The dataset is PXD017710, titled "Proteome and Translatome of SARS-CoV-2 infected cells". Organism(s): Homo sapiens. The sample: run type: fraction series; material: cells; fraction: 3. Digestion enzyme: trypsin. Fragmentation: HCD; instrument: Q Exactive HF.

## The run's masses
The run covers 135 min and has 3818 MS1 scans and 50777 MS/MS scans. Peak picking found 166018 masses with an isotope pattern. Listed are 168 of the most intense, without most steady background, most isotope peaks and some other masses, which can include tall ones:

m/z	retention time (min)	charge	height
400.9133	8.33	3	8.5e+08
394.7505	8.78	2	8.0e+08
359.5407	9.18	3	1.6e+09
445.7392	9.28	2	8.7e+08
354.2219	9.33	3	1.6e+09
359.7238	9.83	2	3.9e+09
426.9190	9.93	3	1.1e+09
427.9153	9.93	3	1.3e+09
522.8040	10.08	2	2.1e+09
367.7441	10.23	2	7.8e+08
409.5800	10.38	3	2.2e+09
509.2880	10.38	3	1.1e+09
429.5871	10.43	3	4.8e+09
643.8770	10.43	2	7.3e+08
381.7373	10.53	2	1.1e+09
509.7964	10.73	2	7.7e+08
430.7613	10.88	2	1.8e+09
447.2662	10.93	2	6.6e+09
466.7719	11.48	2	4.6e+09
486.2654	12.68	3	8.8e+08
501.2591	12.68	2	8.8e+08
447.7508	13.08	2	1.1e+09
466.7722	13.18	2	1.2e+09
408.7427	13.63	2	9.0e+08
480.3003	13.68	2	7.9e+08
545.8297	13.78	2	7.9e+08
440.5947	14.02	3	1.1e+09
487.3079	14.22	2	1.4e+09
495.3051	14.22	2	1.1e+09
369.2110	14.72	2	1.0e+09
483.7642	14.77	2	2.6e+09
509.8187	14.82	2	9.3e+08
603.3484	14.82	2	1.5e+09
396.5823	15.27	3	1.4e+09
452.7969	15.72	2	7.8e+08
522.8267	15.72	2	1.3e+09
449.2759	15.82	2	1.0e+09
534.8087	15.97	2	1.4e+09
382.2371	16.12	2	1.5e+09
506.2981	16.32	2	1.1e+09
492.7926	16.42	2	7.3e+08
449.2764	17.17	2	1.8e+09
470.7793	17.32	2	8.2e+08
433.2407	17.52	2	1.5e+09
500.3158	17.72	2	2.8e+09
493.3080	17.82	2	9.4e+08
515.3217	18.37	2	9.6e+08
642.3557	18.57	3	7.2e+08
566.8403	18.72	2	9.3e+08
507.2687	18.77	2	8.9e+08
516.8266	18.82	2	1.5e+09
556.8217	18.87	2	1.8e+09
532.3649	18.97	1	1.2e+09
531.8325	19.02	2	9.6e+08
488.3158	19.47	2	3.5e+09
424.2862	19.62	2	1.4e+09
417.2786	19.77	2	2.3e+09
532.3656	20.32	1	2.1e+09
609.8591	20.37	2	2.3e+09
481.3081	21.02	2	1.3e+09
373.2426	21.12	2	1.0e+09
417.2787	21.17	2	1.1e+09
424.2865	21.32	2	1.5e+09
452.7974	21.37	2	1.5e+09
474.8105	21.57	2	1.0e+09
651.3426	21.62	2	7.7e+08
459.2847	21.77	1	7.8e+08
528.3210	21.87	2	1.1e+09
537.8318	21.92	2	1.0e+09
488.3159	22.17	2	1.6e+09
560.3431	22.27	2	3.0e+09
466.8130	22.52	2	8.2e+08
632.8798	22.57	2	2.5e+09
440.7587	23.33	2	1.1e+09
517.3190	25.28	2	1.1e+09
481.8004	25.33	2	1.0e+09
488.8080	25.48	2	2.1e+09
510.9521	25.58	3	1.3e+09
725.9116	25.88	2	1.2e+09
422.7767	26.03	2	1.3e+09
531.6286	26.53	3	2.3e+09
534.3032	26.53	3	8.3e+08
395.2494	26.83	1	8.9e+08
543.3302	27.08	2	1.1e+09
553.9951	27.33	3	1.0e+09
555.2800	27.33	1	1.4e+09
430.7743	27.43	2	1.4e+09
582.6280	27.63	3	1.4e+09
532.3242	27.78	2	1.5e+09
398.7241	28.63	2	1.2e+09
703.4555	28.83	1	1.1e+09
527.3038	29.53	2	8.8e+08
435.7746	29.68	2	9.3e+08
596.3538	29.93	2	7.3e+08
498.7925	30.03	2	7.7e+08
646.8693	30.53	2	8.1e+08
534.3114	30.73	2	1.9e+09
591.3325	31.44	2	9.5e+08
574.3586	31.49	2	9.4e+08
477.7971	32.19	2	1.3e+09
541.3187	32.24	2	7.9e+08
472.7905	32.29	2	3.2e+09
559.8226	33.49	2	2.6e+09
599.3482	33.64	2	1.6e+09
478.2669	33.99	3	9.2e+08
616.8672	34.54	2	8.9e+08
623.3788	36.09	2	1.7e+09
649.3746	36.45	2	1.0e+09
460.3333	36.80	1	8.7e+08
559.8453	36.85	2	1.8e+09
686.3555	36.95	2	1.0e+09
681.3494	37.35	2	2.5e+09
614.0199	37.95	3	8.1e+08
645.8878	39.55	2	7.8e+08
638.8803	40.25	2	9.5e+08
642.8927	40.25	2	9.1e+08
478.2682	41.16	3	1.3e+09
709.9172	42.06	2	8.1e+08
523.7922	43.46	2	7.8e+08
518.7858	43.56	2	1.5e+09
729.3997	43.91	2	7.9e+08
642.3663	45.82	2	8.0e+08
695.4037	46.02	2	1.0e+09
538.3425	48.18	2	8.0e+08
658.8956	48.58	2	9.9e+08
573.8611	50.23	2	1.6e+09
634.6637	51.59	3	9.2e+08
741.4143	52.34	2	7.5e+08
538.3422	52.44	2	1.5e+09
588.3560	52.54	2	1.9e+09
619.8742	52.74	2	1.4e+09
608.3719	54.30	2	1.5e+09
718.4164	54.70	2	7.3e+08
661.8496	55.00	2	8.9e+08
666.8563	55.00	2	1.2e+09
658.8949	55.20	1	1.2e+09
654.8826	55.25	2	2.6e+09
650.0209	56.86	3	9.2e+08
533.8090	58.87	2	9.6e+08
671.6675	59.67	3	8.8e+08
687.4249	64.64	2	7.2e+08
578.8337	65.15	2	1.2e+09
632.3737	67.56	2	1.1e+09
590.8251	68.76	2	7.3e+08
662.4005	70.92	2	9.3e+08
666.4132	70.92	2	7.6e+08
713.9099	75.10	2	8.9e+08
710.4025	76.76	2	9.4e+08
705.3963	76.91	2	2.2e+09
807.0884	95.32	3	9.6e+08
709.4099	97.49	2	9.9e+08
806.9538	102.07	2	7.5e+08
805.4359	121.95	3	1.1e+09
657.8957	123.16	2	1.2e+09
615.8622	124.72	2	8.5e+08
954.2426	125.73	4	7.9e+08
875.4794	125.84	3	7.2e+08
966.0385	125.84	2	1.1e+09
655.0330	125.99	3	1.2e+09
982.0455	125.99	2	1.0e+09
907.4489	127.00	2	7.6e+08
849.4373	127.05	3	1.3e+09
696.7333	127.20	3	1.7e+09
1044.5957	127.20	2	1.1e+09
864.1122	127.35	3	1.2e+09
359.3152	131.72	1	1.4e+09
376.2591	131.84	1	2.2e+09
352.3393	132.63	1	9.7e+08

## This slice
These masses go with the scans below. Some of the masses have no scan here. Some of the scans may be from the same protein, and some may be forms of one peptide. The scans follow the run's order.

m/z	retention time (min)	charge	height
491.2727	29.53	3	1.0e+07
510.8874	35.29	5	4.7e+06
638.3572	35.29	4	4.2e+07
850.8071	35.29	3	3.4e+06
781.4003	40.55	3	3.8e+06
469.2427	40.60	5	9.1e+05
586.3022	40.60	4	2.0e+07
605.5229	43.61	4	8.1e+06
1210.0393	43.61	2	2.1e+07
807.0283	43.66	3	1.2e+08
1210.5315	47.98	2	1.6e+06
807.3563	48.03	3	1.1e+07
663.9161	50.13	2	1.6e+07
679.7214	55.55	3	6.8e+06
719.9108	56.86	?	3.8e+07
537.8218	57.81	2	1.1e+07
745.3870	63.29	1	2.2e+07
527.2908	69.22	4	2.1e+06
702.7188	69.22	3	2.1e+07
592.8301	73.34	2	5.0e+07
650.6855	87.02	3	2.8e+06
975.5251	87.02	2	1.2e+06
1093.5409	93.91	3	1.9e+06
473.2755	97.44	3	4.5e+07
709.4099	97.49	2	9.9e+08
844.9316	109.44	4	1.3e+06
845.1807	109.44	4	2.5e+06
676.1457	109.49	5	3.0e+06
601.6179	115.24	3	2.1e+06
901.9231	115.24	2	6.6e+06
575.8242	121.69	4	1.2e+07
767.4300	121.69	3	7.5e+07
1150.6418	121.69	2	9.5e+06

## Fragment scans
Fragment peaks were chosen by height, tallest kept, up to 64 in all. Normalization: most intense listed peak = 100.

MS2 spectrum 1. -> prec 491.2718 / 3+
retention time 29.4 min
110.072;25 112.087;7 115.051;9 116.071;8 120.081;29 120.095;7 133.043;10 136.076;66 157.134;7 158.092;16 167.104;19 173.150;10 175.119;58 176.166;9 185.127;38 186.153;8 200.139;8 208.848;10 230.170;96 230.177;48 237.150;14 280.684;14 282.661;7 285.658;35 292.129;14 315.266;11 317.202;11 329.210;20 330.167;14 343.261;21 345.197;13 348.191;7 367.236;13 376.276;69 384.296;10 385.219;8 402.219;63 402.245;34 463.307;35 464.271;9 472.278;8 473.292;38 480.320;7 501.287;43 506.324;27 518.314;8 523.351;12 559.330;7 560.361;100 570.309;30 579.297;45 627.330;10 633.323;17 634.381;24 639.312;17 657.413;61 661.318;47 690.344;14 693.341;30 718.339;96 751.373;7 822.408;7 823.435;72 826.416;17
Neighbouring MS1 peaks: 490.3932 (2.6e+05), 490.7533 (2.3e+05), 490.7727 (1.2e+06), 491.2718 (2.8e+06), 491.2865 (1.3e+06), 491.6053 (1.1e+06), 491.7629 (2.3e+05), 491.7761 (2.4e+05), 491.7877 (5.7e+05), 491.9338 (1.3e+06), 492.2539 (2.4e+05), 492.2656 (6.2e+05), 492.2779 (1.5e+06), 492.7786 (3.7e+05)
Best candidate: [+229.1629]-DGVC[+57.0215]GPPPSK[+229.1629]
Assignment confidence: 99%
What each peak is:
560.361: y3
230.170: cleaved tag
718.339: b5
376.276: y1
402.219: b2
657.413: y4
661.318: b4
501.287: b3
473.292: a3
463.307: y2
329.210: y4^2
633.323: a4
690.344: a5
280.684: y3^2
345.197: b1
317.202: a1
133.043: immonium C(cam)

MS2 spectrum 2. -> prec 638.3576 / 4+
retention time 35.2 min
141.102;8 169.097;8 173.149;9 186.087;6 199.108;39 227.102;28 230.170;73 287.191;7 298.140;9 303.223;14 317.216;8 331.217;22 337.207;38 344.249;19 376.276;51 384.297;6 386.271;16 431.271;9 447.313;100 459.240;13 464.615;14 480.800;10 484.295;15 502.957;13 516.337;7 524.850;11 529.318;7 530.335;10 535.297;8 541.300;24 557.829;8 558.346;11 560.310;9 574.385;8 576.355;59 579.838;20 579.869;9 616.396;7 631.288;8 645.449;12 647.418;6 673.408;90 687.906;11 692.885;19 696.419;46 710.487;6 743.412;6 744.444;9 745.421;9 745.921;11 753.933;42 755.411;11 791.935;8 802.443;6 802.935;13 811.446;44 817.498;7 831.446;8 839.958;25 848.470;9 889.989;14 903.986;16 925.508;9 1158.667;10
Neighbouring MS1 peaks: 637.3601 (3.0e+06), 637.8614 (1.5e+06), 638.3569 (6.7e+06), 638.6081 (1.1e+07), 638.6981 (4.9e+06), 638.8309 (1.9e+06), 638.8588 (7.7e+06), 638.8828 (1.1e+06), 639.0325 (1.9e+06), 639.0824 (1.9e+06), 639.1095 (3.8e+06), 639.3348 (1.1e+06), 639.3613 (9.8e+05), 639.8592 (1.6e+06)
Best candidate: [+229.1629]-RPLRPQVVTDDDGQAPEAK[+229.1629]
Assignment confidence: 99%
What each peak is:
447.313: y2
673.408: y4
230.170: cleaved tag
576.355: y3
376.276: y1
696.419: b10^2
811.446: b12^2
753.933: b11^2
199.108: int. PE-CO
337.207: y4^2
227.102: int. PE
839.958: b13^2
541.300: b12^3
386.271: b1
903.986: b14^2
464.615: b10^3
502.957: b11^3
802.935: b12-NH3^2
558.346: y3-H2O
687.906: b10-NH3^2
745.921: b11-NH3^2+i
480.800: b6-NH3^2
530.335: b7-NH3^2
745.421: b11-NH3^2
579.869: b8-NH3^2
560.310: b13^3
744.444: y5
298.140: int. APE
141.102: int. AP-CO
831.446: b13-NH3^2
169.097: int. AP
186.087: int. GQ
802.443: b12-H2O^2

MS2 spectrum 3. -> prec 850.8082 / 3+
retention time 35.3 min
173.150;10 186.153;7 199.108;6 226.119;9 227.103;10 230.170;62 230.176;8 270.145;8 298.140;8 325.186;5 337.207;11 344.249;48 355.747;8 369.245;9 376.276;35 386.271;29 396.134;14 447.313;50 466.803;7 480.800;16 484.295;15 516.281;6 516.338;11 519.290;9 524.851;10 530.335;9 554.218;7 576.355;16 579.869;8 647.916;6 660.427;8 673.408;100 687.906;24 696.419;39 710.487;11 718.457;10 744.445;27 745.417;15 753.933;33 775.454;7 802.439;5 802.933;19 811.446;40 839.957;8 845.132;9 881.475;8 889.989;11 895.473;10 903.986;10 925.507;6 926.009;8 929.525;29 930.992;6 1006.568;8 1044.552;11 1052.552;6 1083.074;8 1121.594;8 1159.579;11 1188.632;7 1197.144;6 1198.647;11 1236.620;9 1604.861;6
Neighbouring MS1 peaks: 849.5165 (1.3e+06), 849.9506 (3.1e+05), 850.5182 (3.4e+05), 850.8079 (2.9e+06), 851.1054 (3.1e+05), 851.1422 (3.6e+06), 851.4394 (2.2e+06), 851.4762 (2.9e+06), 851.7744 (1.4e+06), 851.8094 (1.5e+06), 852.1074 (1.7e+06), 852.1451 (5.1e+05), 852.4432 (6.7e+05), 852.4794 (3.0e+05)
The same neutral mass as scan 2, in a different charge state and at about the same time. Recurring here: that scan's b13^2, b14^2, y1, y2, y3, y4, y4^2 and y5.
Best candidate: [+229.1629]-RPLRPQVVTDDDGQAPEAK[+229.1629]
Assignment confidence: 99%
What each peak is:
673.408: y4
230.170: cleaved tag
447.313: y2
811.446: b12^2
696.419: b10^2
376.276: y1
753.933: b11^2
929.525: y7
386.271: b1
744.445: y5
687.906: b10-NH3^2
802.933: b12-NH3^2
576.355: y3
480.800: b6-NH3^2
745.417: b11-NH3^2
1159.579: y9
337.207: y4^2
1044.552: y8
895.473: b14-NH3^2
227.103: int. PE
903.986: b14^2
226.119: int. PQ
530.335: b7-NH3^2
845.132: precursor-NH3^3
579.869: b8-NH3^2
1083.074: y18^2
839.957: b13^2
298.140: int. APE
930.992: b15-NH3^2
199.108: int. PE-CO
1052.552: b17^2
1604.861: b12-NH3
325.186: int. PQV
802.439: b12-H2O^2

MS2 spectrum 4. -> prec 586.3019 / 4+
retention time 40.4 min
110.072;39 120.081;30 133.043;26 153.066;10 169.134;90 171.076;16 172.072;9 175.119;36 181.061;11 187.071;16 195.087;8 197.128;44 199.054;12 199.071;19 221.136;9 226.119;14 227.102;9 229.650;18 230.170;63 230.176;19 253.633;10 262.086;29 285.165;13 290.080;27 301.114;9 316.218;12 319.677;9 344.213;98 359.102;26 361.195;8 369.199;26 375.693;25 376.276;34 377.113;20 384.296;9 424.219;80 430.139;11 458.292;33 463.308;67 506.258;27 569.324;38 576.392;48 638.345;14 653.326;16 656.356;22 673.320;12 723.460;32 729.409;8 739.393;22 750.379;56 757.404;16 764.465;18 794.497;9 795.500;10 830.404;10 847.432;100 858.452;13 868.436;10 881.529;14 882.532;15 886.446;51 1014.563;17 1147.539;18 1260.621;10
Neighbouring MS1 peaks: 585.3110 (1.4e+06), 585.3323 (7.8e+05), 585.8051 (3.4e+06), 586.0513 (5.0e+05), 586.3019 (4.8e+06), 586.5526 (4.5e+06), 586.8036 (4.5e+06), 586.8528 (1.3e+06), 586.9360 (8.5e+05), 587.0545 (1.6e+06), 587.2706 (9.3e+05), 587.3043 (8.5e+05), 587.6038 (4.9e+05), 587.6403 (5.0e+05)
Best candidate: [+229.1629]-NPQSTEPVLGGGEPPFHGHR
Assignment confidence: 99%
What each peak is:
847.432: y7
344.213: b1
169.134: int. PV-CO
424.219: y7^2
230.170: cleaved tag
750.379: y6
886.446: b6
197.128: int. PV
110.072: immonium H
569.324: b3
175.119: y1
120.081: immonium F
506.258: y4
369.199: y3
375.693: y6^2
739.393: b5-H2O
656.356: b4
1147.539: y11
653.326: y5
187.071: int. GE
757.404: b5
638.345: b4-H2O
226.119: int. PQ
858.452: a6
316.218: a1
673.320: int. PPFHGH
830.404: y7-NH3
1260.621: y12
253.633: y4^2
868.436: b6-H2O
301.114: int. GGGE
172.072: int. GGG
227.102: int. EP
729.409: a5
195.087: int. HG

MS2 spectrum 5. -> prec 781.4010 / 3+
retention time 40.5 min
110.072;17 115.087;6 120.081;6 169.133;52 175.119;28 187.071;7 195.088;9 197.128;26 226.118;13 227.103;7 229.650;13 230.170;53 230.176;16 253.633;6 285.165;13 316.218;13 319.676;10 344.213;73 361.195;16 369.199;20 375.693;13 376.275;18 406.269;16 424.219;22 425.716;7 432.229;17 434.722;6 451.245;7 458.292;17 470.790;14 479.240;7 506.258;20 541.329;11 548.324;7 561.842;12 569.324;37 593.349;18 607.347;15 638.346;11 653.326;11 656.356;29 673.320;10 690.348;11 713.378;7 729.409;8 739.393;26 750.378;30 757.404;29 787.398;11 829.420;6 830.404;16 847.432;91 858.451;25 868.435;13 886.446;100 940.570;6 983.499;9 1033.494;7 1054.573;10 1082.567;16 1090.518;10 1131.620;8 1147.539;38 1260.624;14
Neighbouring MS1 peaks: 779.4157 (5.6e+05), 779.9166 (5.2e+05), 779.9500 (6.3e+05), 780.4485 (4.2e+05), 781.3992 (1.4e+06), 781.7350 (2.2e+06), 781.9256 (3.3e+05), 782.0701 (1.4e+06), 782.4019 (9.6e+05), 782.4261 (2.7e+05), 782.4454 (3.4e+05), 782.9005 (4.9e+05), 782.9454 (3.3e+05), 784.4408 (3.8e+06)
Same neutral mass as scan 4, in a different charge state and at about the same time. The peaks in common include that scan's y4^2, y5, y6, y6^2, y7, y7^2, y11 and y12.
Best candidate: [+229.1629]-NPQSTEPVLGGGEPPFHGHR
Assignment confidence: 99%
What each peak is:
886.446: b6
847.432: y7
344.213: b1
230.170: cleaved tag
169.133: int. PV-CO
1147.539: y11
569.324: b3
750.378: y6
757.404: b5
656.356: b4
175.119: y1
739.393: b5-H2O
197.128: int. PV
858.451: a6
424.219: y7^2
369.199: y3
506.258: y4
110.072: immonium H
830.404: y7-NH3
1082.567: b8
1260.624: y12
868.435: b6-H2O
226.118: int. PQ
316.218: a1
375.693: y6^2
653.326: y5
638.346: b4-H2O
541.329: a3
1054.573: a8
673.320: int. PPFHGH
1090.518: y10
983.499: b7
195.088: int. HG
729.409: a5
227.103: int. EP
187.071: int. GE
479.240: int. PPFH
1033.494: y9
253.633: y4^2
120.081: immonium F

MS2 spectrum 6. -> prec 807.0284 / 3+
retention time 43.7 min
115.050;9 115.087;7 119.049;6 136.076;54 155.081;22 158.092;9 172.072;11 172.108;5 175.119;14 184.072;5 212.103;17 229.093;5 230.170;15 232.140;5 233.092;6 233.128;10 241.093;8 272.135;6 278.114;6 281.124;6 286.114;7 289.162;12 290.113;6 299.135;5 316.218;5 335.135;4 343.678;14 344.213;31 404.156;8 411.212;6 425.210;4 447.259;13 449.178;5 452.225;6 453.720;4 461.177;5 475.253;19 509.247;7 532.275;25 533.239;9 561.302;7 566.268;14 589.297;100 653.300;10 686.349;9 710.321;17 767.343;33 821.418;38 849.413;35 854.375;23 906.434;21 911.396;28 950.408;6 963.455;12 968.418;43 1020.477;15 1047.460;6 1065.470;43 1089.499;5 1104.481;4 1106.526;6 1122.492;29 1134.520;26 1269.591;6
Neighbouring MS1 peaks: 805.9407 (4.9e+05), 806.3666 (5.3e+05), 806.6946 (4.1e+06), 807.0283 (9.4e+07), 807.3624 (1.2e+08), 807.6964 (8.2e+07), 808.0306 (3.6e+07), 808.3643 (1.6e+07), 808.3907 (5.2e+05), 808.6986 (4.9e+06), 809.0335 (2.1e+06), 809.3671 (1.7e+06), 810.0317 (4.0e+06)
Best candidate: [+229.1629]-NMGGPYGGGNYGPGGSGGSGGYGGR
Assignment confidence: 99%
What each peak is:
589.297: b4
136.076: immonium Y
1065.470: y13
968.418: y12
821.418: a6
849.413: b6
767.343: y9
344.213: b1
1122.492: y14
911.396: y11
1134.520: b10
532.275: b3
854.375: y10
155.081: int. GP
906.434: b7
475.253: b2
710.321: y8
212.103: int. GGP
1020.477: b9
230.170: cleaved tag
566.268: y6
175.119: y1
447.259: a2
963.455: b8
289.162: y3
172.072: int. GN
653.300: y7
115.050: int. GG
533.239: y13^2
158.092: y1-NH3
686.349: b5
561.302: a4
286.114: int. GGGN
509.247: y5
452.225: y4
1106.526: a10
950.408: y12-H2O
278.114: int. NY
1047.460: y13-H2O
272.135: y3-NH3
316.218: a1
232.140: y2
299.135: int. PGGS
229.093: int. GGN
335.135: int. GNY
1104.481: y14-H2O

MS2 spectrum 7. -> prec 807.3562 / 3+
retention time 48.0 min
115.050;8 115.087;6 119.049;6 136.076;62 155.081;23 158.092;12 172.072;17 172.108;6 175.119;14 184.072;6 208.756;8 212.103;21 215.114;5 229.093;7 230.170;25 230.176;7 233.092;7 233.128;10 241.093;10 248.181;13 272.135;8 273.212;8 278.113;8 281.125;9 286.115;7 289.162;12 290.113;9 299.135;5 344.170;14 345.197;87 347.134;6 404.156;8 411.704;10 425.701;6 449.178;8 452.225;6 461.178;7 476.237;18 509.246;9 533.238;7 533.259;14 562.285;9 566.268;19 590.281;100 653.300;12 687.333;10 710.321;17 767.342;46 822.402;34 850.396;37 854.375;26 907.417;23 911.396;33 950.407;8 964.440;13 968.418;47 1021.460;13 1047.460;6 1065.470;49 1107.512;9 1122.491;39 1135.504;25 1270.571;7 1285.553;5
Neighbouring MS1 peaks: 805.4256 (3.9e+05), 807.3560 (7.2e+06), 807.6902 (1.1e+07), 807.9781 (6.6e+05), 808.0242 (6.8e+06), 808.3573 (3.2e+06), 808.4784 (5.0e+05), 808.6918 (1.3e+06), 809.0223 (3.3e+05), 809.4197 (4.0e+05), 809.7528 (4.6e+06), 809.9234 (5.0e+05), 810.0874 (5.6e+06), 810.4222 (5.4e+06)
Against scan 6, the neutral mass is about 0.98 Da heavier. Shared peaks include that scan's y8, y9, y10, y11, y12, y13, y13^2 and y14. Moved by the same mass: scan 6's b1 to 345.197, b2 to 476.237, b3 to 533.259, b4 to 590.281, b5 to 687.333.
Best candidate: [+229.1629]-N[+0.9840]MGGPYGGGNYGPGGSGGSGGYGGR
Assignment confidence: 99%
What each peak is:
590.281: b4
345.197: b1
136.076: immonium Y
1065.470: y13
968.418: y12
767.342: y9
1122.491: y14
850.396: b6
822.402: a6
911.396: y11
854.375: y10
1135.504: b10
230.170: cleaved tag
907.417: b7
155.081: int. GP
212.103: int. GGP
566.268: y6
476.237: b2
172.072: int. GN
710.321: y8
175.119: y1
533.259: b3
1021.460: b9
964.440: b8
158.092: y1-NH3
653.300: y7
289.162: y3
687.333: b5
562.285: a4
509.246: y5
1107.512: a10
272.135: y3-NH3
950.407: y12-H2O
115.050: int. GG
278.113: int. NY
286.115: int. GGGN
229.093: int. GGN
533.238: y13^2
452.225: y4
1047.460: y13-H2O
299.135: int. PGGS
1285.553: y15
215.114: y2-NH3

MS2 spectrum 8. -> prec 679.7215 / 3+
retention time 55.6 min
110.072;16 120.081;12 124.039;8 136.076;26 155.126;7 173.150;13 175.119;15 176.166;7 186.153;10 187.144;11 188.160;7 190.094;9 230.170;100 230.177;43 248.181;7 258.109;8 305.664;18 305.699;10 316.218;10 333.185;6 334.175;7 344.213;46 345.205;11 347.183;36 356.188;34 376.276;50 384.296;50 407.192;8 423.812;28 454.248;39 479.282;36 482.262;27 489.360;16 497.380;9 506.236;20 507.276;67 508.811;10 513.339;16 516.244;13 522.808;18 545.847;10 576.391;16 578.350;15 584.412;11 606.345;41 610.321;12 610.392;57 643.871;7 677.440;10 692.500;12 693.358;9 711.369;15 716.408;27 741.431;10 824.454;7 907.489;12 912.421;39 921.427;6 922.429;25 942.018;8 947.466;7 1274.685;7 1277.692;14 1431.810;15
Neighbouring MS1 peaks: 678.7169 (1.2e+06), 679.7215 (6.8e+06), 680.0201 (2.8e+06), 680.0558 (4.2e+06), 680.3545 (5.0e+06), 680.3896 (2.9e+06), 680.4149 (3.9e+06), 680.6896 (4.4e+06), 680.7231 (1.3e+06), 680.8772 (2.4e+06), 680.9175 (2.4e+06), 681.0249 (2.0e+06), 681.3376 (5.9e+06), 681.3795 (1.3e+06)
Best candidate: [+229.1629]-NYVPEDEDLK[+229.1629]K[+229.1629]
Assignment confidence: 98%
What each peak is:
230.170: cleaved tag
507.276: b2
376.276: y1
344.213: b1
606.345: b3
479.282: a2
423.812: y3^2
716.408: y8^2
136.076: immonium Y
1431.810: y8
578.350: a3
545.847: y5^2
316.218: a1
947.466: b6

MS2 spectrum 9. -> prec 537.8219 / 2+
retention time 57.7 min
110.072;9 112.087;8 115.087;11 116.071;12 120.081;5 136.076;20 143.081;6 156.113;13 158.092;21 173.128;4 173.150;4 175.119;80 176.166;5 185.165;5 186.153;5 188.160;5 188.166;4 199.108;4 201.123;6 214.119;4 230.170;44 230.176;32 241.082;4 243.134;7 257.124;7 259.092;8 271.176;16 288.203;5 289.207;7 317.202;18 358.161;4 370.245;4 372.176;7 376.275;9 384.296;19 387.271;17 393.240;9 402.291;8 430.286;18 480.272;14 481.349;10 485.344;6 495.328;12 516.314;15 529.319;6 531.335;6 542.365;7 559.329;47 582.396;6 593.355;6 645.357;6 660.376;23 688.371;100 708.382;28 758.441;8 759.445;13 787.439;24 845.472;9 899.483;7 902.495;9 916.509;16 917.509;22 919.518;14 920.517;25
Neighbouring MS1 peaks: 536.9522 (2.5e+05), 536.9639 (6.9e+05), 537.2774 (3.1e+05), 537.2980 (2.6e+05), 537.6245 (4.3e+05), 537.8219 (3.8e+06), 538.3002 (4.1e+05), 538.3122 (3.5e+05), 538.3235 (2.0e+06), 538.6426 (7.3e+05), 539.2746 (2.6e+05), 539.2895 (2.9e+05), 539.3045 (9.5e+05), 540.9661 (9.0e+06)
Best candidate: [+229.1629]-SLEEVLR
Assignment confidence: 60%
Close rivals: [+229.1629]-SIEEVLR 40%
The I/L forms fit the peaks equally well.
What each peak is (best match):
688.371: b4
175.119: y1
559.329: b3
230.170: cleaved tag
787.439: b5
660.376: a4
158.092: y1-NH3
317.202: b1
430.286: b2
387.271: y3
271.176: y2-NH3
516.314: y4
759.445: a5
112.087: immonium R-NH3
758.441: y6
402.291: a2
259.092: int. EE
289.207: a1
243.134: int. LE
372.176: int. LEE
531.335: a3
645.357: y5
288.203: y2
370.245: y3-NH3
358.161: int. EEV
241.082: int. EE-H2O

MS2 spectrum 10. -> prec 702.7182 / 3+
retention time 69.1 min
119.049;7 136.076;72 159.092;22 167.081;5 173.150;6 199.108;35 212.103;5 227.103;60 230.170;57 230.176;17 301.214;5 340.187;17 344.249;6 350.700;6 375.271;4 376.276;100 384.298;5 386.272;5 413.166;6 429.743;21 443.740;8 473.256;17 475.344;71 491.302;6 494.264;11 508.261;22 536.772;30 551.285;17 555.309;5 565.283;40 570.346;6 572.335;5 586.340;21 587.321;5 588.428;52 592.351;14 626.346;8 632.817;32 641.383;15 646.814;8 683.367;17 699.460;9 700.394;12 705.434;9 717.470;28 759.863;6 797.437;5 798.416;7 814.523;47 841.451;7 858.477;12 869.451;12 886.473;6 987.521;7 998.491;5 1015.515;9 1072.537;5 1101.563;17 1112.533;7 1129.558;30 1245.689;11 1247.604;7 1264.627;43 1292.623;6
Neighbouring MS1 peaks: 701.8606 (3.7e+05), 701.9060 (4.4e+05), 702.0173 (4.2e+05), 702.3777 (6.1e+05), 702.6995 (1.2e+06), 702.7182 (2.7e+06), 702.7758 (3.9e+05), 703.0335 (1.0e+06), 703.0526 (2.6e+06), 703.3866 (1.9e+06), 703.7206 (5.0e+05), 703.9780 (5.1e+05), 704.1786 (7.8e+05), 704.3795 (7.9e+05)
Best candidate: [+229.1629]-RGEAGWEGGYPEIVK[+229.1629]
Assignment confidence: 99%
What each peak is:
376.276: y1
136.076: immonium Y
475.344: y2
227.103: int. PE
230.170: cleaved tag
588.428: y3
814.523: y5
1264.627: a10
565.283: b9^2
199.108: int. PE-CO
1129.558: b9
536.772: b8^2
717.470: y4
159.092: immonium W
508.261: b7^2
683.367: b5-NH3
1101.563: a9
340.187: int. PEI
858.477: a6
700.394: b5
869.451: b6-NH3
699.460: y4-H2O
1015.515: b7
443.740: b6^2
646.814: b10^2
626.346: b4-NH3
987.521: a7
1112.533: b9-NH3
1292.623: b10
350.700: b5^2
759.863: b12^2
886.473: b6
1072.537: b8
998.491: b7-NH3
572.335: b3
555.309: b3-NH3
386.272: b1

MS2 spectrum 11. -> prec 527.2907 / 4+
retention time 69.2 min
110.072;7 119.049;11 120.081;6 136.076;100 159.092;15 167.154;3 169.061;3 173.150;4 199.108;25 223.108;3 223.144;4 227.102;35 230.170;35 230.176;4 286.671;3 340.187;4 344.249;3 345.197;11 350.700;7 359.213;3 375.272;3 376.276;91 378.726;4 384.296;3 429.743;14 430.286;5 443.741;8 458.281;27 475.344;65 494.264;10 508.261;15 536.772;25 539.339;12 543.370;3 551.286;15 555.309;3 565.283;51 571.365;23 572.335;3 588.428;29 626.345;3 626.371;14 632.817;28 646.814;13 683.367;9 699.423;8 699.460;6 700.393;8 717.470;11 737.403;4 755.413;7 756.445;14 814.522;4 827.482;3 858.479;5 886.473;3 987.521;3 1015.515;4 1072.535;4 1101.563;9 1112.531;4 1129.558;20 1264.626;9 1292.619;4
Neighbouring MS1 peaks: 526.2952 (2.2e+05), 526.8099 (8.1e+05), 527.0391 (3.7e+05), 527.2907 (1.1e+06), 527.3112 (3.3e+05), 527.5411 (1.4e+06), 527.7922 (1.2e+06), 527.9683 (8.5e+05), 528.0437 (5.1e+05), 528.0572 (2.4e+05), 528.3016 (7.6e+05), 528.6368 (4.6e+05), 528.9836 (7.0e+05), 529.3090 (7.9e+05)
The same neutral mass as scan 10, at another charge and at about the same time. Shared peaks include that scan's b9^2, b10, b10^2, y1, y2, y3, y4 and y5.
Best candidate: [+229.1629]-RGEAGWEGGYPEIVK[+229.1629]
Assignment confidence: 99%
What each peak is:
136.076: immonium Y
376.276: y1
475.344: y2
565.283: b9^2
227.102: int. PE
230.170: cleaved tag
588.428: y3
199.108: int. PE-CO
536.772: b8^2
1129.558: b9
159.092: immonium W
508.261: b7^2
646.814: b10^2
717.470: y4
1264.626: a10
683.367: b5-NH3
1101.563: a9
443.741: b6^2
700.393: b5
350.700: b5^2
699.460: y4-H2O
858.479: a6
340.187: int. PEI
814.522: y5
1072.535: b8
1292.619: b10
1015.515: b7
1112.531: b9-NH3
886.473: b6
555.309: b3-NH3
286.671: b3^2
987.521: a7
572.335: b3
626.345: b4-NH3

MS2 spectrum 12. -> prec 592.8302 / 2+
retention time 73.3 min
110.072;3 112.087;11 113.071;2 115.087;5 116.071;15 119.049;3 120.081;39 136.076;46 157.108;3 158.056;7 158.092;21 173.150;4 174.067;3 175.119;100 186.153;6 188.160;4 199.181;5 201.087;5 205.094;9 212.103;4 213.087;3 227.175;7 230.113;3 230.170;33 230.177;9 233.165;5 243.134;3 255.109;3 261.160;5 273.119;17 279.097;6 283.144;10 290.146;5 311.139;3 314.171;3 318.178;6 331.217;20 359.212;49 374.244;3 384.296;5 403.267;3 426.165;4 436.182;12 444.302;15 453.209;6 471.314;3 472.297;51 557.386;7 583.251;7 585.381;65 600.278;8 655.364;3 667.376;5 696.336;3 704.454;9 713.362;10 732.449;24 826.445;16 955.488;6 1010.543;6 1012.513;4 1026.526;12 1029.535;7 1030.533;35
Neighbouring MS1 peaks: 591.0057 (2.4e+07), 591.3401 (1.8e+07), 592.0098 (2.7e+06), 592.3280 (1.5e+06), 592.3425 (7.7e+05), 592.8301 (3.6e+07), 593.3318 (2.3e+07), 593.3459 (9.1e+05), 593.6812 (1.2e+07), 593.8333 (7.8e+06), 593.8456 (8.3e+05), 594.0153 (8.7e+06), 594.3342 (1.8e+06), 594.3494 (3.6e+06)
Best candidate: [+229.1629]-EILFYDR
Assignment confidence: 99%
What each peak is:
175.119: y1
585.381: b3
472.297: b2
359.212: b1
136.076: immonium Y
120.081: immonium F
230.170: cleaved tag
732.449: b4
158.092: y1-NH3
331.217: a1
273.119: y2-NH3
826.445: y6
444.302: a2
436.182: y3-NH3
112.087: immonium R-NH3
283.144: int. FY-CO
713.362: y5
704.454: a4
600.278: y4
583.251: y4-NH3
557.386: a3
227.175: int. IL
279.097: int. YD
1010.543: b6
453.209: y3
290.146: y2
233.165: int. LF-CO
261.160: int. LF
199.181: int. IL-CO
426.165: int. FYD
374.244: int. ILF
311.139: int. FY
696.336: y5-NH3
157.108: y1-H2O

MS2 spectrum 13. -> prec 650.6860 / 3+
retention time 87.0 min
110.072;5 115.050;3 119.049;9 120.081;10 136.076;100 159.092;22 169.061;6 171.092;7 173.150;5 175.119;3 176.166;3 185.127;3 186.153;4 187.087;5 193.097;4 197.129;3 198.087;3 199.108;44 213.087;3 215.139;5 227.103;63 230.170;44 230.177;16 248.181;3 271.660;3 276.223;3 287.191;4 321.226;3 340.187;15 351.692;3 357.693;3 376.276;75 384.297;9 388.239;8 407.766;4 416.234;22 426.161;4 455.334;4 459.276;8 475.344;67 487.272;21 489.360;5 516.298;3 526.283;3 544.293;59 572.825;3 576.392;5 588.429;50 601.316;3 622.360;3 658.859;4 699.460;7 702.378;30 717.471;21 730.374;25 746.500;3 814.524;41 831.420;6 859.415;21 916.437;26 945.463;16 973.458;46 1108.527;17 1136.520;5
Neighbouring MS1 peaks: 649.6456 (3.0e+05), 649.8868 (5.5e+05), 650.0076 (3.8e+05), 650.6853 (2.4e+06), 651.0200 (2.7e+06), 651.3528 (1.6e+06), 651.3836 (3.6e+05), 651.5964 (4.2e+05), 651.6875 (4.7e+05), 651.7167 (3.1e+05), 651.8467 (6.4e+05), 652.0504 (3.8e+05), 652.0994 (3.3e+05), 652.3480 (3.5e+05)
Relative to scan 10, this peptide measures about 156.10 Da lighter. The peaks in common include that scan's y1, y2, y3, y4 and y5. Shifted by that mass: that scan's b3 to 416.234 (b2 here), b5 to 544.293 (b4 here), b6 to 730.374 (b5 here), b7 to 859.415 (b6 here), b8 to 916.437 (b7 here).
Best candidate: [+229.1629]-GEAGWEGGYPEIVK[+229.1629]
Assignment confidence: 99%
What each peak is:
136.076: immonium Y
376.276: y1
475.344: y2
227.103: int. PE
544.293: b4
588.429: y3
973.458: b8
230.170: cleaved tag
199.108: int. PE-CO
814.524: y5
702.378: a5
916.437: b7
730.374: b5
159.092: immonium W
416.234: b2
487.272: b3
859.415: b6
717.471: y4
1108.527: a9
945.463: a8
340.187: int. PEI
388.239: a2
459.276: a3
699.460: y4-H2O
831.420: a6
1136.520: b9
287.191: b1
407.766: y5^2
516.298: a4
115.050: int. GG
526.283: b4-H2O

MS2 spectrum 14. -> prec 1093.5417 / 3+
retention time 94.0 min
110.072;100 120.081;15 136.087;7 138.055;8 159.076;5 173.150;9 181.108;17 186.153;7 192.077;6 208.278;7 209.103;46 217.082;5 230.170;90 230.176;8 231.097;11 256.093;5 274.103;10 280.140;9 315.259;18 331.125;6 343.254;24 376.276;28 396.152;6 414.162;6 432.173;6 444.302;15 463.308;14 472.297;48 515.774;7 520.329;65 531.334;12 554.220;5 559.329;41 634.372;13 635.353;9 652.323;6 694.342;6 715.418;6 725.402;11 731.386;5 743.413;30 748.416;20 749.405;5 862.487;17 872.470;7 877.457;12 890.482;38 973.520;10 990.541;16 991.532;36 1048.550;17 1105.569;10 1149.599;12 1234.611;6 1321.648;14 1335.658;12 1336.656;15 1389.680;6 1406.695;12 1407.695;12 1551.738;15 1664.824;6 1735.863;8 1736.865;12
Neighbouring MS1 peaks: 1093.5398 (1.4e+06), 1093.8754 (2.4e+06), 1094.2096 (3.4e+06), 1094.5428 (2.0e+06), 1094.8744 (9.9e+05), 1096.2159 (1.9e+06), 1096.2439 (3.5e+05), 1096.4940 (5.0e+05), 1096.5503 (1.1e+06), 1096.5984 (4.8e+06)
Best candidate: [+229.1629]-LESPSFTGTGDTEIAHATEDLENNGSK[+229.1629]
Assignment confidence: 99%
What each peak is:
110.072: immonium H
230.170: cleaved tag
520.329: y3
472.297: b2
209.103: int. AH
559.329: b3
890.482: b6
991.532: b7
743.413: b5
376.276: y1
343.254: b1
748.416: y5
315.259: a1
862.487: a6
181.108: int. AH-CO
1048.550: b8
990.541: y7
120.081: immonium F
1551.738: b13
1336.656: y10+i
444.302: a2
463.308: y2
1321.648: b11
634.372: y4
1149.599: b9
1407.695: y11+i
877.457: y6
1335.658: y10
531.334: a3
1406.695: y11
1736.865: b15+i
725.402: b5-H2O
231.097: int. TE
973.520: b7-H2O
274.103: int. TGD
1105.569: y8
280.140: int. AHA
1735.863: b15
872.470: b6-H2O
1664.824: b14
1389.680: y11-NH3
1234.611: y9
715.418: a5
331.125: int. GTGD
159.076: int. TG
731.386: y5-NH3
256.093: int. TGD-H2O
217.082: int. ES

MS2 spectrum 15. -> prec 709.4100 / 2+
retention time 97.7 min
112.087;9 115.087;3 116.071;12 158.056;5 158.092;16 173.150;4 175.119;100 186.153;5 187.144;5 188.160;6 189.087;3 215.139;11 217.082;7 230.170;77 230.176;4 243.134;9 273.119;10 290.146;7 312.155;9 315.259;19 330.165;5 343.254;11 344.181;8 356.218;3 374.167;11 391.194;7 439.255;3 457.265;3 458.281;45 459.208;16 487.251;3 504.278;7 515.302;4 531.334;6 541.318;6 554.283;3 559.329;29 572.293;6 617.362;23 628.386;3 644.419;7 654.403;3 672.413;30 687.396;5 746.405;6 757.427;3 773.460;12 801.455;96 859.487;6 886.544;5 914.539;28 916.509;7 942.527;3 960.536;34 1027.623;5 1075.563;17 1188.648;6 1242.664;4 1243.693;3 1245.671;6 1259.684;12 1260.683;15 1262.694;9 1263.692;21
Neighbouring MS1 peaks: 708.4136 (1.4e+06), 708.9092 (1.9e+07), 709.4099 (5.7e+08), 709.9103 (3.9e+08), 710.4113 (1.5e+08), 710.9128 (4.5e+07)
Best candidate: [+229.1629]-IDTIEIITDR
Assignment confidence: 99%
What each peak is:
175.119: y1
801.455: b5
230.170: cleaved tag
458.281: b2
960.536: y8
672.413: b4
559.329: b3
914.539: b6
617.362: y5
315.259: a1
1075.563: y9
158.092: y1-NH3
459.208: int. DTIE
773.460: a5
343.254: b1
215.139: int. TI
374.167: y3-NH3
273.119: y2-NH3
312.155: int. DTI-H2O
243.134: int. IE
112.087: immonium R-NH3
344.181: int. TIE
217.082: int. DT
644.419: a4
391.194: y3
504.278: y4
290.146: y2
541.318: b3-H2O
746.405: y6
531.334: a3
859.487: y7
187.144: int. TI-CO
330.165: int. DTI
1027.623: b7
886.544: a6
457.265: int. TIEI
356.218: int. IEI
654.403: b4-H2O
189.087: int. DT-CO
1243.693: b9
942.527: y8-H2O
487.251: y4-NH3

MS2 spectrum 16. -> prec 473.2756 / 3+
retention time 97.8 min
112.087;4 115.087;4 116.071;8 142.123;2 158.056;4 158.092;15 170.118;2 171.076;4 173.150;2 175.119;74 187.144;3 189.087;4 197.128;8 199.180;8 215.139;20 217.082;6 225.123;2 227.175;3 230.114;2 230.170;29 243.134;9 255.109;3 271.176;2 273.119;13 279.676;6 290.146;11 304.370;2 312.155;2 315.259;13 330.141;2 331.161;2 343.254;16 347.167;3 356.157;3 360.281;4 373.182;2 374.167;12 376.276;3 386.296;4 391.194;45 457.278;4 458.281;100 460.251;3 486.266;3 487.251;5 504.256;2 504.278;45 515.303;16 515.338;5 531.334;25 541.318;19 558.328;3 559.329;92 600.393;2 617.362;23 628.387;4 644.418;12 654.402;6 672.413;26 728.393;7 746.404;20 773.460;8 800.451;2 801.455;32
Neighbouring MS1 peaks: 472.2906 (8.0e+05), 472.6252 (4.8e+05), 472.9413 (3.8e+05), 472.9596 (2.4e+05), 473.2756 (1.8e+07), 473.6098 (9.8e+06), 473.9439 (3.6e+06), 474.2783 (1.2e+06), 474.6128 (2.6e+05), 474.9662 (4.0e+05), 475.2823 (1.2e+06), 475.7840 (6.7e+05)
Same neutral mass as scan 15, in a different charge state and at about the same time. Shared peaks include that scan's b4, b5, y1, y2, y3, y4, y5 and y6.
Best candidate: [+229.1629]-IDTIEIITDR
Assignment confidence: 99%
What each peak is:
458.281: b2
559.329: b3
175.119: y1
391.194: y3
504.278: y4
801.455: b5
230.170: cleaved tag
672.413: b4
531.334: a3
617.362: y5
215.139: int. TI
746.404: y6
541.318: b3-H2O
343.254: b1
158.092: y1-NH3
273.119: y2-NH3
315.259: a1
374.167: y3-NH3
644.418: a4
290.146: y2
243.134: int. IE
199.180: int. II-CO
197.128: int. TI-H2O
773.460: a5
728.393: y6-H2O
217.082: int. DT
654.402: b4-H2O
487.251: y4-NH3
112.087: immonium R-NH3
189.087: int. DT-CO
227.175: int. II
187.144: int. TI-CO
486.266: y4-H2O
225.123: int. IE-H2O
373.182: y3-H2O

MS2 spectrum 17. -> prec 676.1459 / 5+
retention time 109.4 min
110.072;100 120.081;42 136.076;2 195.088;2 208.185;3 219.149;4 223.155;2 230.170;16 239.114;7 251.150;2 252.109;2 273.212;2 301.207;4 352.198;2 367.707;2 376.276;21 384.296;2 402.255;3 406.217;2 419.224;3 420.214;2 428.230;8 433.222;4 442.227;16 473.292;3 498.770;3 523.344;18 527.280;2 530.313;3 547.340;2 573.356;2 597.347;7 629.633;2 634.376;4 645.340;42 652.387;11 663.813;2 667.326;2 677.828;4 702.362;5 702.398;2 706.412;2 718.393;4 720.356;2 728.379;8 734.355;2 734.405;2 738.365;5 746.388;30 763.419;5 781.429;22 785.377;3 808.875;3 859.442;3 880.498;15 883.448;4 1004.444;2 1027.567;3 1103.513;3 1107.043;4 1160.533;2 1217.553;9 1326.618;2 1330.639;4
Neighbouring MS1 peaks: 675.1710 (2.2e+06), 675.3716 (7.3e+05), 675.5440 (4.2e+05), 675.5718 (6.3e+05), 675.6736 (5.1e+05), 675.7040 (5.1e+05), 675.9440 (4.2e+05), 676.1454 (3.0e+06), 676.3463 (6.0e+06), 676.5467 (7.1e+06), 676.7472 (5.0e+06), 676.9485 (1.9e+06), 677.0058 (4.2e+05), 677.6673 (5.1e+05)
Best candidate: [+229.1629]-ATAGDTHLGGEDFDNRLVNHFVEEFK[+229.1629]
Assignment confidence: 99%
What each peak is:
110.072: immonium H
120.081: immonium F
645.340: b5
746.388: b6
781.429: y4
376.276: y1
523.344: y2
230.170: cleaved tag
442.227: b7^2
880.498: y5
652.387: y3
728.379: b6-H2O
239.114: int. TH
738.365: b19^3
763.419: y4-H2O
301.207: b1
718.393: a6
677.828: b12^2
433.222: b7-H2O^2
634.376: y3-H2O
1107.043: b19^2
883.448: b7
498.770: b8^2
530.313: b4
473.292: b3
402.255: b2
808.875: b14^2
1027.567: y6
251.150: int. HL
527.280: b9^2
629.633: b16^3
223.155: int. HL-CO
352.198: int. THL
273.212: a1
667.326: b17^3
252.109: int. NH

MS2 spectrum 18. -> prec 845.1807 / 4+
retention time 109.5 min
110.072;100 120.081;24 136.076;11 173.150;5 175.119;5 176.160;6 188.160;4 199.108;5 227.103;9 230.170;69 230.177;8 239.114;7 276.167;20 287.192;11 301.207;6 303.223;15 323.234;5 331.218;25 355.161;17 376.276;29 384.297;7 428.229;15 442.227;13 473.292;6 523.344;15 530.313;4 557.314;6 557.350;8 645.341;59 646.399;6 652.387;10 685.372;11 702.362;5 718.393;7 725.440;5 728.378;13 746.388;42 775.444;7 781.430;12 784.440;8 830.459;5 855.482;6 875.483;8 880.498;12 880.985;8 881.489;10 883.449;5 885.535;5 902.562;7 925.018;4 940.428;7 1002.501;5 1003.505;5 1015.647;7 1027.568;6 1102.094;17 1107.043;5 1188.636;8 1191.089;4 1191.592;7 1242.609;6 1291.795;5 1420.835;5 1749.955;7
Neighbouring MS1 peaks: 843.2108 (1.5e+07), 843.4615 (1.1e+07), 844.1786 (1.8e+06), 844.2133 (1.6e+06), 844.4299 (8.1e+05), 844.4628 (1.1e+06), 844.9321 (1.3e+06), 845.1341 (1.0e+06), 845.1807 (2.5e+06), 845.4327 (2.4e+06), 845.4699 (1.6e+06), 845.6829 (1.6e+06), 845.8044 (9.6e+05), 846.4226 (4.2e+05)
Best candidate: [+229.1629]-ATAGDTHLGGEDFDNRLVNHFVEEFK[+229.1629] via the M+1 peak
Assignment confidence: 99%
What each peak is:
110.072: immonium H
230.170: cleaved tag
645.341: b5
746.388: b6
376.276: y1
120.081: immonium F
523.344: y2
728.378: b6-H2O
442.227: b7^2
781.430: y4
880.498: y5
652.387: y3
881.489: y12^2+i
880.985: y12^2
1191.592: y18^2+i
239.114: int. TH
718.393: a6
473.292: b3
301.207: b1
1027.568: y6
1107.043: b19^2
883.449: b7
530.313: b4
1191.089: y18^2

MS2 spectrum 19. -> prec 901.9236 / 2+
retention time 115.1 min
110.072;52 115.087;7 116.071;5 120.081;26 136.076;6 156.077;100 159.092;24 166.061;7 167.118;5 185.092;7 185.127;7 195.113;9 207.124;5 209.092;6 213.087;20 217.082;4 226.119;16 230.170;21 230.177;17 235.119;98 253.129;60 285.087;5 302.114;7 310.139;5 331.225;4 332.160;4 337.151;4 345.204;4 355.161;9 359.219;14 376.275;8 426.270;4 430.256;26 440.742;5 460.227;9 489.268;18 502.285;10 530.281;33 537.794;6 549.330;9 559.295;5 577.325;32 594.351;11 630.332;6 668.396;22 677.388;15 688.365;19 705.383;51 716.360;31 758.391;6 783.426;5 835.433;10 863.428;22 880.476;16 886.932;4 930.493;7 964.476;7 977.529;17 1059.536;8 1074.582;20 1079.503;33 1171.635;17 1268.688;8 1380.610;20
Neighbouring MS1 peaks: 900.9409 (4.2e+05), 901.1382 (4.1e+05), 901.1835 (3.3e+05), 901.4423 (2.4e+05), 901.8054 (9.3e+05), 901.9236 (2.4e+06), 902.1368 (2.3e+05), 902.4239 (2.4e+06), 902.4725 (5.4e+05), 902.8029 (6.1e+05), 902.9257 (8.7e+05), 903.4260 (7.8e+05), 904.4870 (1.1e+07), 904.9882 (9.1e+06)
Best candidate: [+229.1629]-DGQWFTDWDAVPH
Assignment confidence: 99%
What each peak is:
156.077: y1
235.119: y2-H2O
253.129: y2
110.072: immonium H
530.281: b3
1079.503: b7
716.360: b4
120.081: immonium F
159.092: immonium W
863.428: b5
230.170: cleaved tag
1380.610: b9
688.365: a4
835.433: a5
502.285: a3
964.476: b6

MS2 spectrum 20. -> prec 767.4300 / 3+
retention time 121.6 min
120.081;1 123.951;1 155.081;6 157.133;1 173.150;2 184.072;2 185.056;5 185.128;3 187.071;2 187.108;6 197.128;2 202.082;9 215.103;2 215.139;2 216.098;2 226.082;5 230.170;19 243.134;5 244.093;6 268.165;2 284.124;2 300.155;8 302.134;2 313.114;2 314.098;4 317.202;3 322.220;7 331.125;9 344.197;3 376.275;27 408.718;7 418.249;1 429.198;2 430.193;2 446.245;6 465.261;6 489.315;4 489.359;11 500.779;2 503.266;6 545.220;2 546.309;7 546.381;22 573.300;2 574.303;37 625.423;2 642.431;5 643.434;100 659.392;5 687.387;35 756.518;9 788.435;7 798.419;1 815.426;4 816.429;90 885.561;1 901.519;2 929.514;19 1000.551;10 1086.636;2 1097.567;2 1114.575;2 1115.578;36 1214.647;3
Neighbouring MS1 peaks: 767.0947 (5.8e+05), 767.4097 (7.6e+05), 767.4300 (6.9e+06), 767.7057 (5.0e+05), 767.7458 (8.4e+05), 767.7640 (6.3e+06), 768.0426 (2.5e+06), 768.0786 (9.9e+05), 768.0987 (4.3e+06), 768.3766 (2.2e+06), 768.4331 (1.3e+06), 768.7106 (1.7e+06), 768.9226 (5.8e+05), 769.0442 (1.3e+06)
Best candidate: [+229.1629]-SEGALELADVSNELPGLK[+229.1629]
Assignment confidence: 99%
What each peak is:
643.434: y4
816.429: b6
574.303: b4
1115.578: b9
687.387: b5
376.275: y1
546.381: y3
929.514: b7
230.170: cleaved tag
489.359: y2
1000.551: b8
756.518: y5
331.125: int. SNE
202.082: int. SN
300.155: int. LAD
788.435: a6
546.309: a4
322.220: y4^2
187.108: int. VS
446.245: b2
244.093: int. NE
503.266: b3
155.081: int. PG
226.082: int. NE-H2O
243.134: int. LE
659.392: a5
317.202: b1
1214.647: b10
185.128: int. AL
215.103: int. DV
430.193: int. VSNE
215.139: int. LE-CO
1086.636: y8
187.071: int. EG
284.124: int. DVS-H2O
901.519: a7
1097.567: b9-H2O
268.165: int. LPG
216.098: int. NE-CO
625.423: y4-H2O
184.072: int. SN-H2O
429.198: int. ELAD
302.134: int. DVS
313.114: int. SNE-H2O
885.561: y6
798.419: b6-H2O
418.249: a2
157.133: int. AL-CO

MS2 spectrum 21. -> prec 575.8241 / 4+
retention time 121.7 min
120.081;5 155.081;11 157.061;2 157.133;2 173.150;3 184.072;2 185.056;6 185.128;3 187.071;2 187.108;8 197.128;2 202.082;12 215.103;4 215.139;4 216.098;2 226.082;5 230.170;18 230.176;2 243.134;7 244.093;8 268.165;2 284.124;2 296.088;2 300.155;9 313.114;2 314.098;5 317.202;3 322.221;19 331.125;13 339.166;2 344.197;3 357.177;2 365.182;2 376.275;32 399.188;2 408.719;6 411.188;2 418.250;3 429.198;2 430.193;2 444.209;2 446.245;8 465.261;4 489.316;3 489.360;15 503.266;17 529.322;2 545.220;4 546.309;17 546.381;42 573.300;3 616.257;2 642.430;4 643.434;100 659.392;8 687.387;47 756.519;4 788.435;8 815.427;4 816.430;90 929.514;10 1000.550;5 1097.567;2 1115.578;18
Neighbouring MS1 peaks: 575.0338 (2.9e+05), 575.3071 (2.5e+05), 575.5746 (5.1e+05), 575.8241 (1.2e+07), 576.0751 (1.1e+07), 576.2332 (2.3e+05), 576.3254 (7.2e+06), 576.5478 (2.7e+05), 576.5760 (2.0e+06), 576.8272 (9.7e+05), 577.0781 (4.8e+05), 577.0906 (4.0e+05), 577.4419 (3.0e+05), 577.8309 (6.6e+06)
The same neutral mass as scan 20, in a different charge state and at about the same time. Shared peaks include that scan's b8, b9, y1, y2, y3, y4, y4^2 and y5.
Best candidate: [+229.1629]-SEGALELADVSNELPGLK[+229.1629]
Assignment confidence: 99%
What each peak is:
643.434: y4
816.430: b6
687.387: b5
546.381: y3
376.275: y1
322.221: y4^2
230.170: cleaved tag
1115.578: b9
503.266: b3
489.360: y2
331.125: int. SNE
202.082: int. SN
155.081: int. PG
929.514: b7
300.155: int. LAD
187.108: int. VS
788.435: a6
244.093: int. NE
446.245: b2
659.392: a5
243.134: int. LE
226.082: int. NE-H2O
1000.550: b8
215.139: int. LE-CO
215.103: int. DV
756.519: y5
317.202: b1
185.128: int. AL
418.250: a2
430.193: int. VSNE
184.072: int. SN-H2O
268.165: int. LPG
157.133: int. AL-CO
339.166: int. NEL-H2O
1097.567: b9-H2O
313.114: int. SNE-H2O
357.177: int. NEL
429.198: int. ELAD
216.098: int. NE-CO
187.071: int. EG
444.209: int. SNEL

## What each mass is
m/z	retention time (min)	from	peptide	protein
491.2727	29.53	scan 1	[+229.1629]-DGVC[+57.0215]GPPPSK[+229.1629]	NSUN2
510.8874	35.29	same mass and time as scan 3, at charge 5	[+229.1629]-RPLRPQVVTDDDGQAPEAK[+229.1629]	APMAP
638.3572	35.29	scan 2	[+229.1629]-RPLRPQVVTDDDGQAPEAK[+229.1629]	APMAP
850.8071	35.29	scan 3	[+229.1629]-RPLRPQVVTDDDGQAPEAK[+229.1629]	APMAP
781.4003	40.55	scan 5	[+229.1629]-NPQSTEPVLGGGEPPFHGHR	HDHD5
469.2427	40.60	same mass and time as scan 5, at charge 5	[+229.1629]-NPQSTEPVLGGGEPPFHGHR	HDHD5
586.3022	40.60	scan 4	[+229.1629]-NPQSTEPVLGGGEPPFHGHR	HDHD5
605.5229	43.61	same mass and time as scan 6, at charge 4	[+229.1629]-NMGGPYGGGNYGPGGSGGSGGYGGR	HNRNPA2B1
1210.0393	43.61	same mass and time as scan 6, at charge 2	[+229.1629]-NMGGPYGGGNYGPGGSGGSGGYGGR	HNRNPA2B1
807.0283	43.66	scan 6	[+229.1629]-NMGGPYGGGNYGPGGSGGSGGYGGR	HNRNPA2B1
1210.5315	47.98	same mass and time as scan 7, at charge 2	[+229.1629]-N[+0.9840]MGGPYGGGNYGPGGSGGSGGYGGR	HNRNPA2B1
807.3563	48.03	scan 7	[+229.1629]-N[+0.9840]MGGPYGGGNYGPGGSGGSGGYGGR	HNRNPA2B1
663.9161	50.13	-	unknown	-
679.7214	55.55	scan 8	[+229.1629]-NYVPEDEDLK[+229.1629]K[+229.1629]	CCDC12
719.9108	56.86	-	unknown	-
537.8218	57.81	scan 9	[+229.1629]-SLEEVLR (I or L uncertain)	VPS33A (or a close relative)
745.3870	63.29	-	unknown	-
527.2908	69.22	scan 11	[+229.1629]-RGEAGWEGGYPEIVK[+229.1629]	NSUN2
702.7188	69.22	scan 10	[+229.1629]-RGEAGWEGGYPEIVK[+229.1629]	NSUN2
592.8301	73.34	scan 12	[+229.1629]-EILFYDR	NSUN2
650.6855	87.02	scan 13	[+229.1629]-GEAGWEGGYPEIVK[+229.1629]	NSUN2
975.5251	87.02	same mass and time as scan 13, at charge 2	[+229.1629]-GEAGWEGGYPEIVK[+229.1629]	NSUN2
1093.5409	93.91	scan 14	[+229.1629]-LESPSFTGTGDTEIAHATEDLENNGSK[+229.1629]	NSUN2
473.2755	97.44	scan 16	[+229.1629]-IDTIEIITDR	HNRNPA2B1
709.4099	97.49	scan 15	[+229.1629]-IDTIEIITDR	HNRNPA2B1
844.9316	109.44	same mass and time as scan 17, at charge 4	[+229.1629]-ATAGDTHLGGEDFDNRLVNHFVEEFK[+229.1629]	HSPA1A
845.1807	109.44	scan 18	[+229.1629]-ATAGDTHLGGEDFDNRLVNHFVEEFK[+229.1629] via the M+1 peak	HSPA1A
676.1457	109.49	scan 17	[+229.1629]-ATAGDTHLGGEDFDNRLVNHFVEEFK[+229.1629]	HSPA1A
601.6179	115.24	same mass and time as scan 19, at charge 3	[+229.1629]-DGQWFTDWDAVPH	NSUN2
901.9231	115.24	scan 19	[+229.1629]-DGQWFTDWDAVPH	NSUN2
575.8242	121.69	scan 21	[+229.1629]-SEGALELADVSNELPGLK[+229.1629]	NSUN2
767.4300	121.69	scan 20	[+229.1629]-SEGALELADVSNELPGLK[+229.1629]	NSUN2
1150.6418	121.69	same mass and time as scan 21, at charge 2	[+229.1629]-SEGALELADVSNELPGLK[+229.1629]	NSUN2

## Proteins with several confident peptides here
- Scans 1, 10, 11, 12, 13, 14, 19, 20 and 21: 7 peptides of RNA cytosine C(5)-methyltransferase NSUN2 (NSUN2, Q08J23). These scans cover residues 29-43, 258-264, 339-356, 370-382, 471-497 and 499-508 of its 767 residues.
- Scans 6, 7, 15 and 16: 2 peptides of Heterogeneous nuclear ribonucleoproteins A2/B1 (HNRNPA2B1, P22626). These scans cover residues 138-147 and 326-350 of its 353 residues.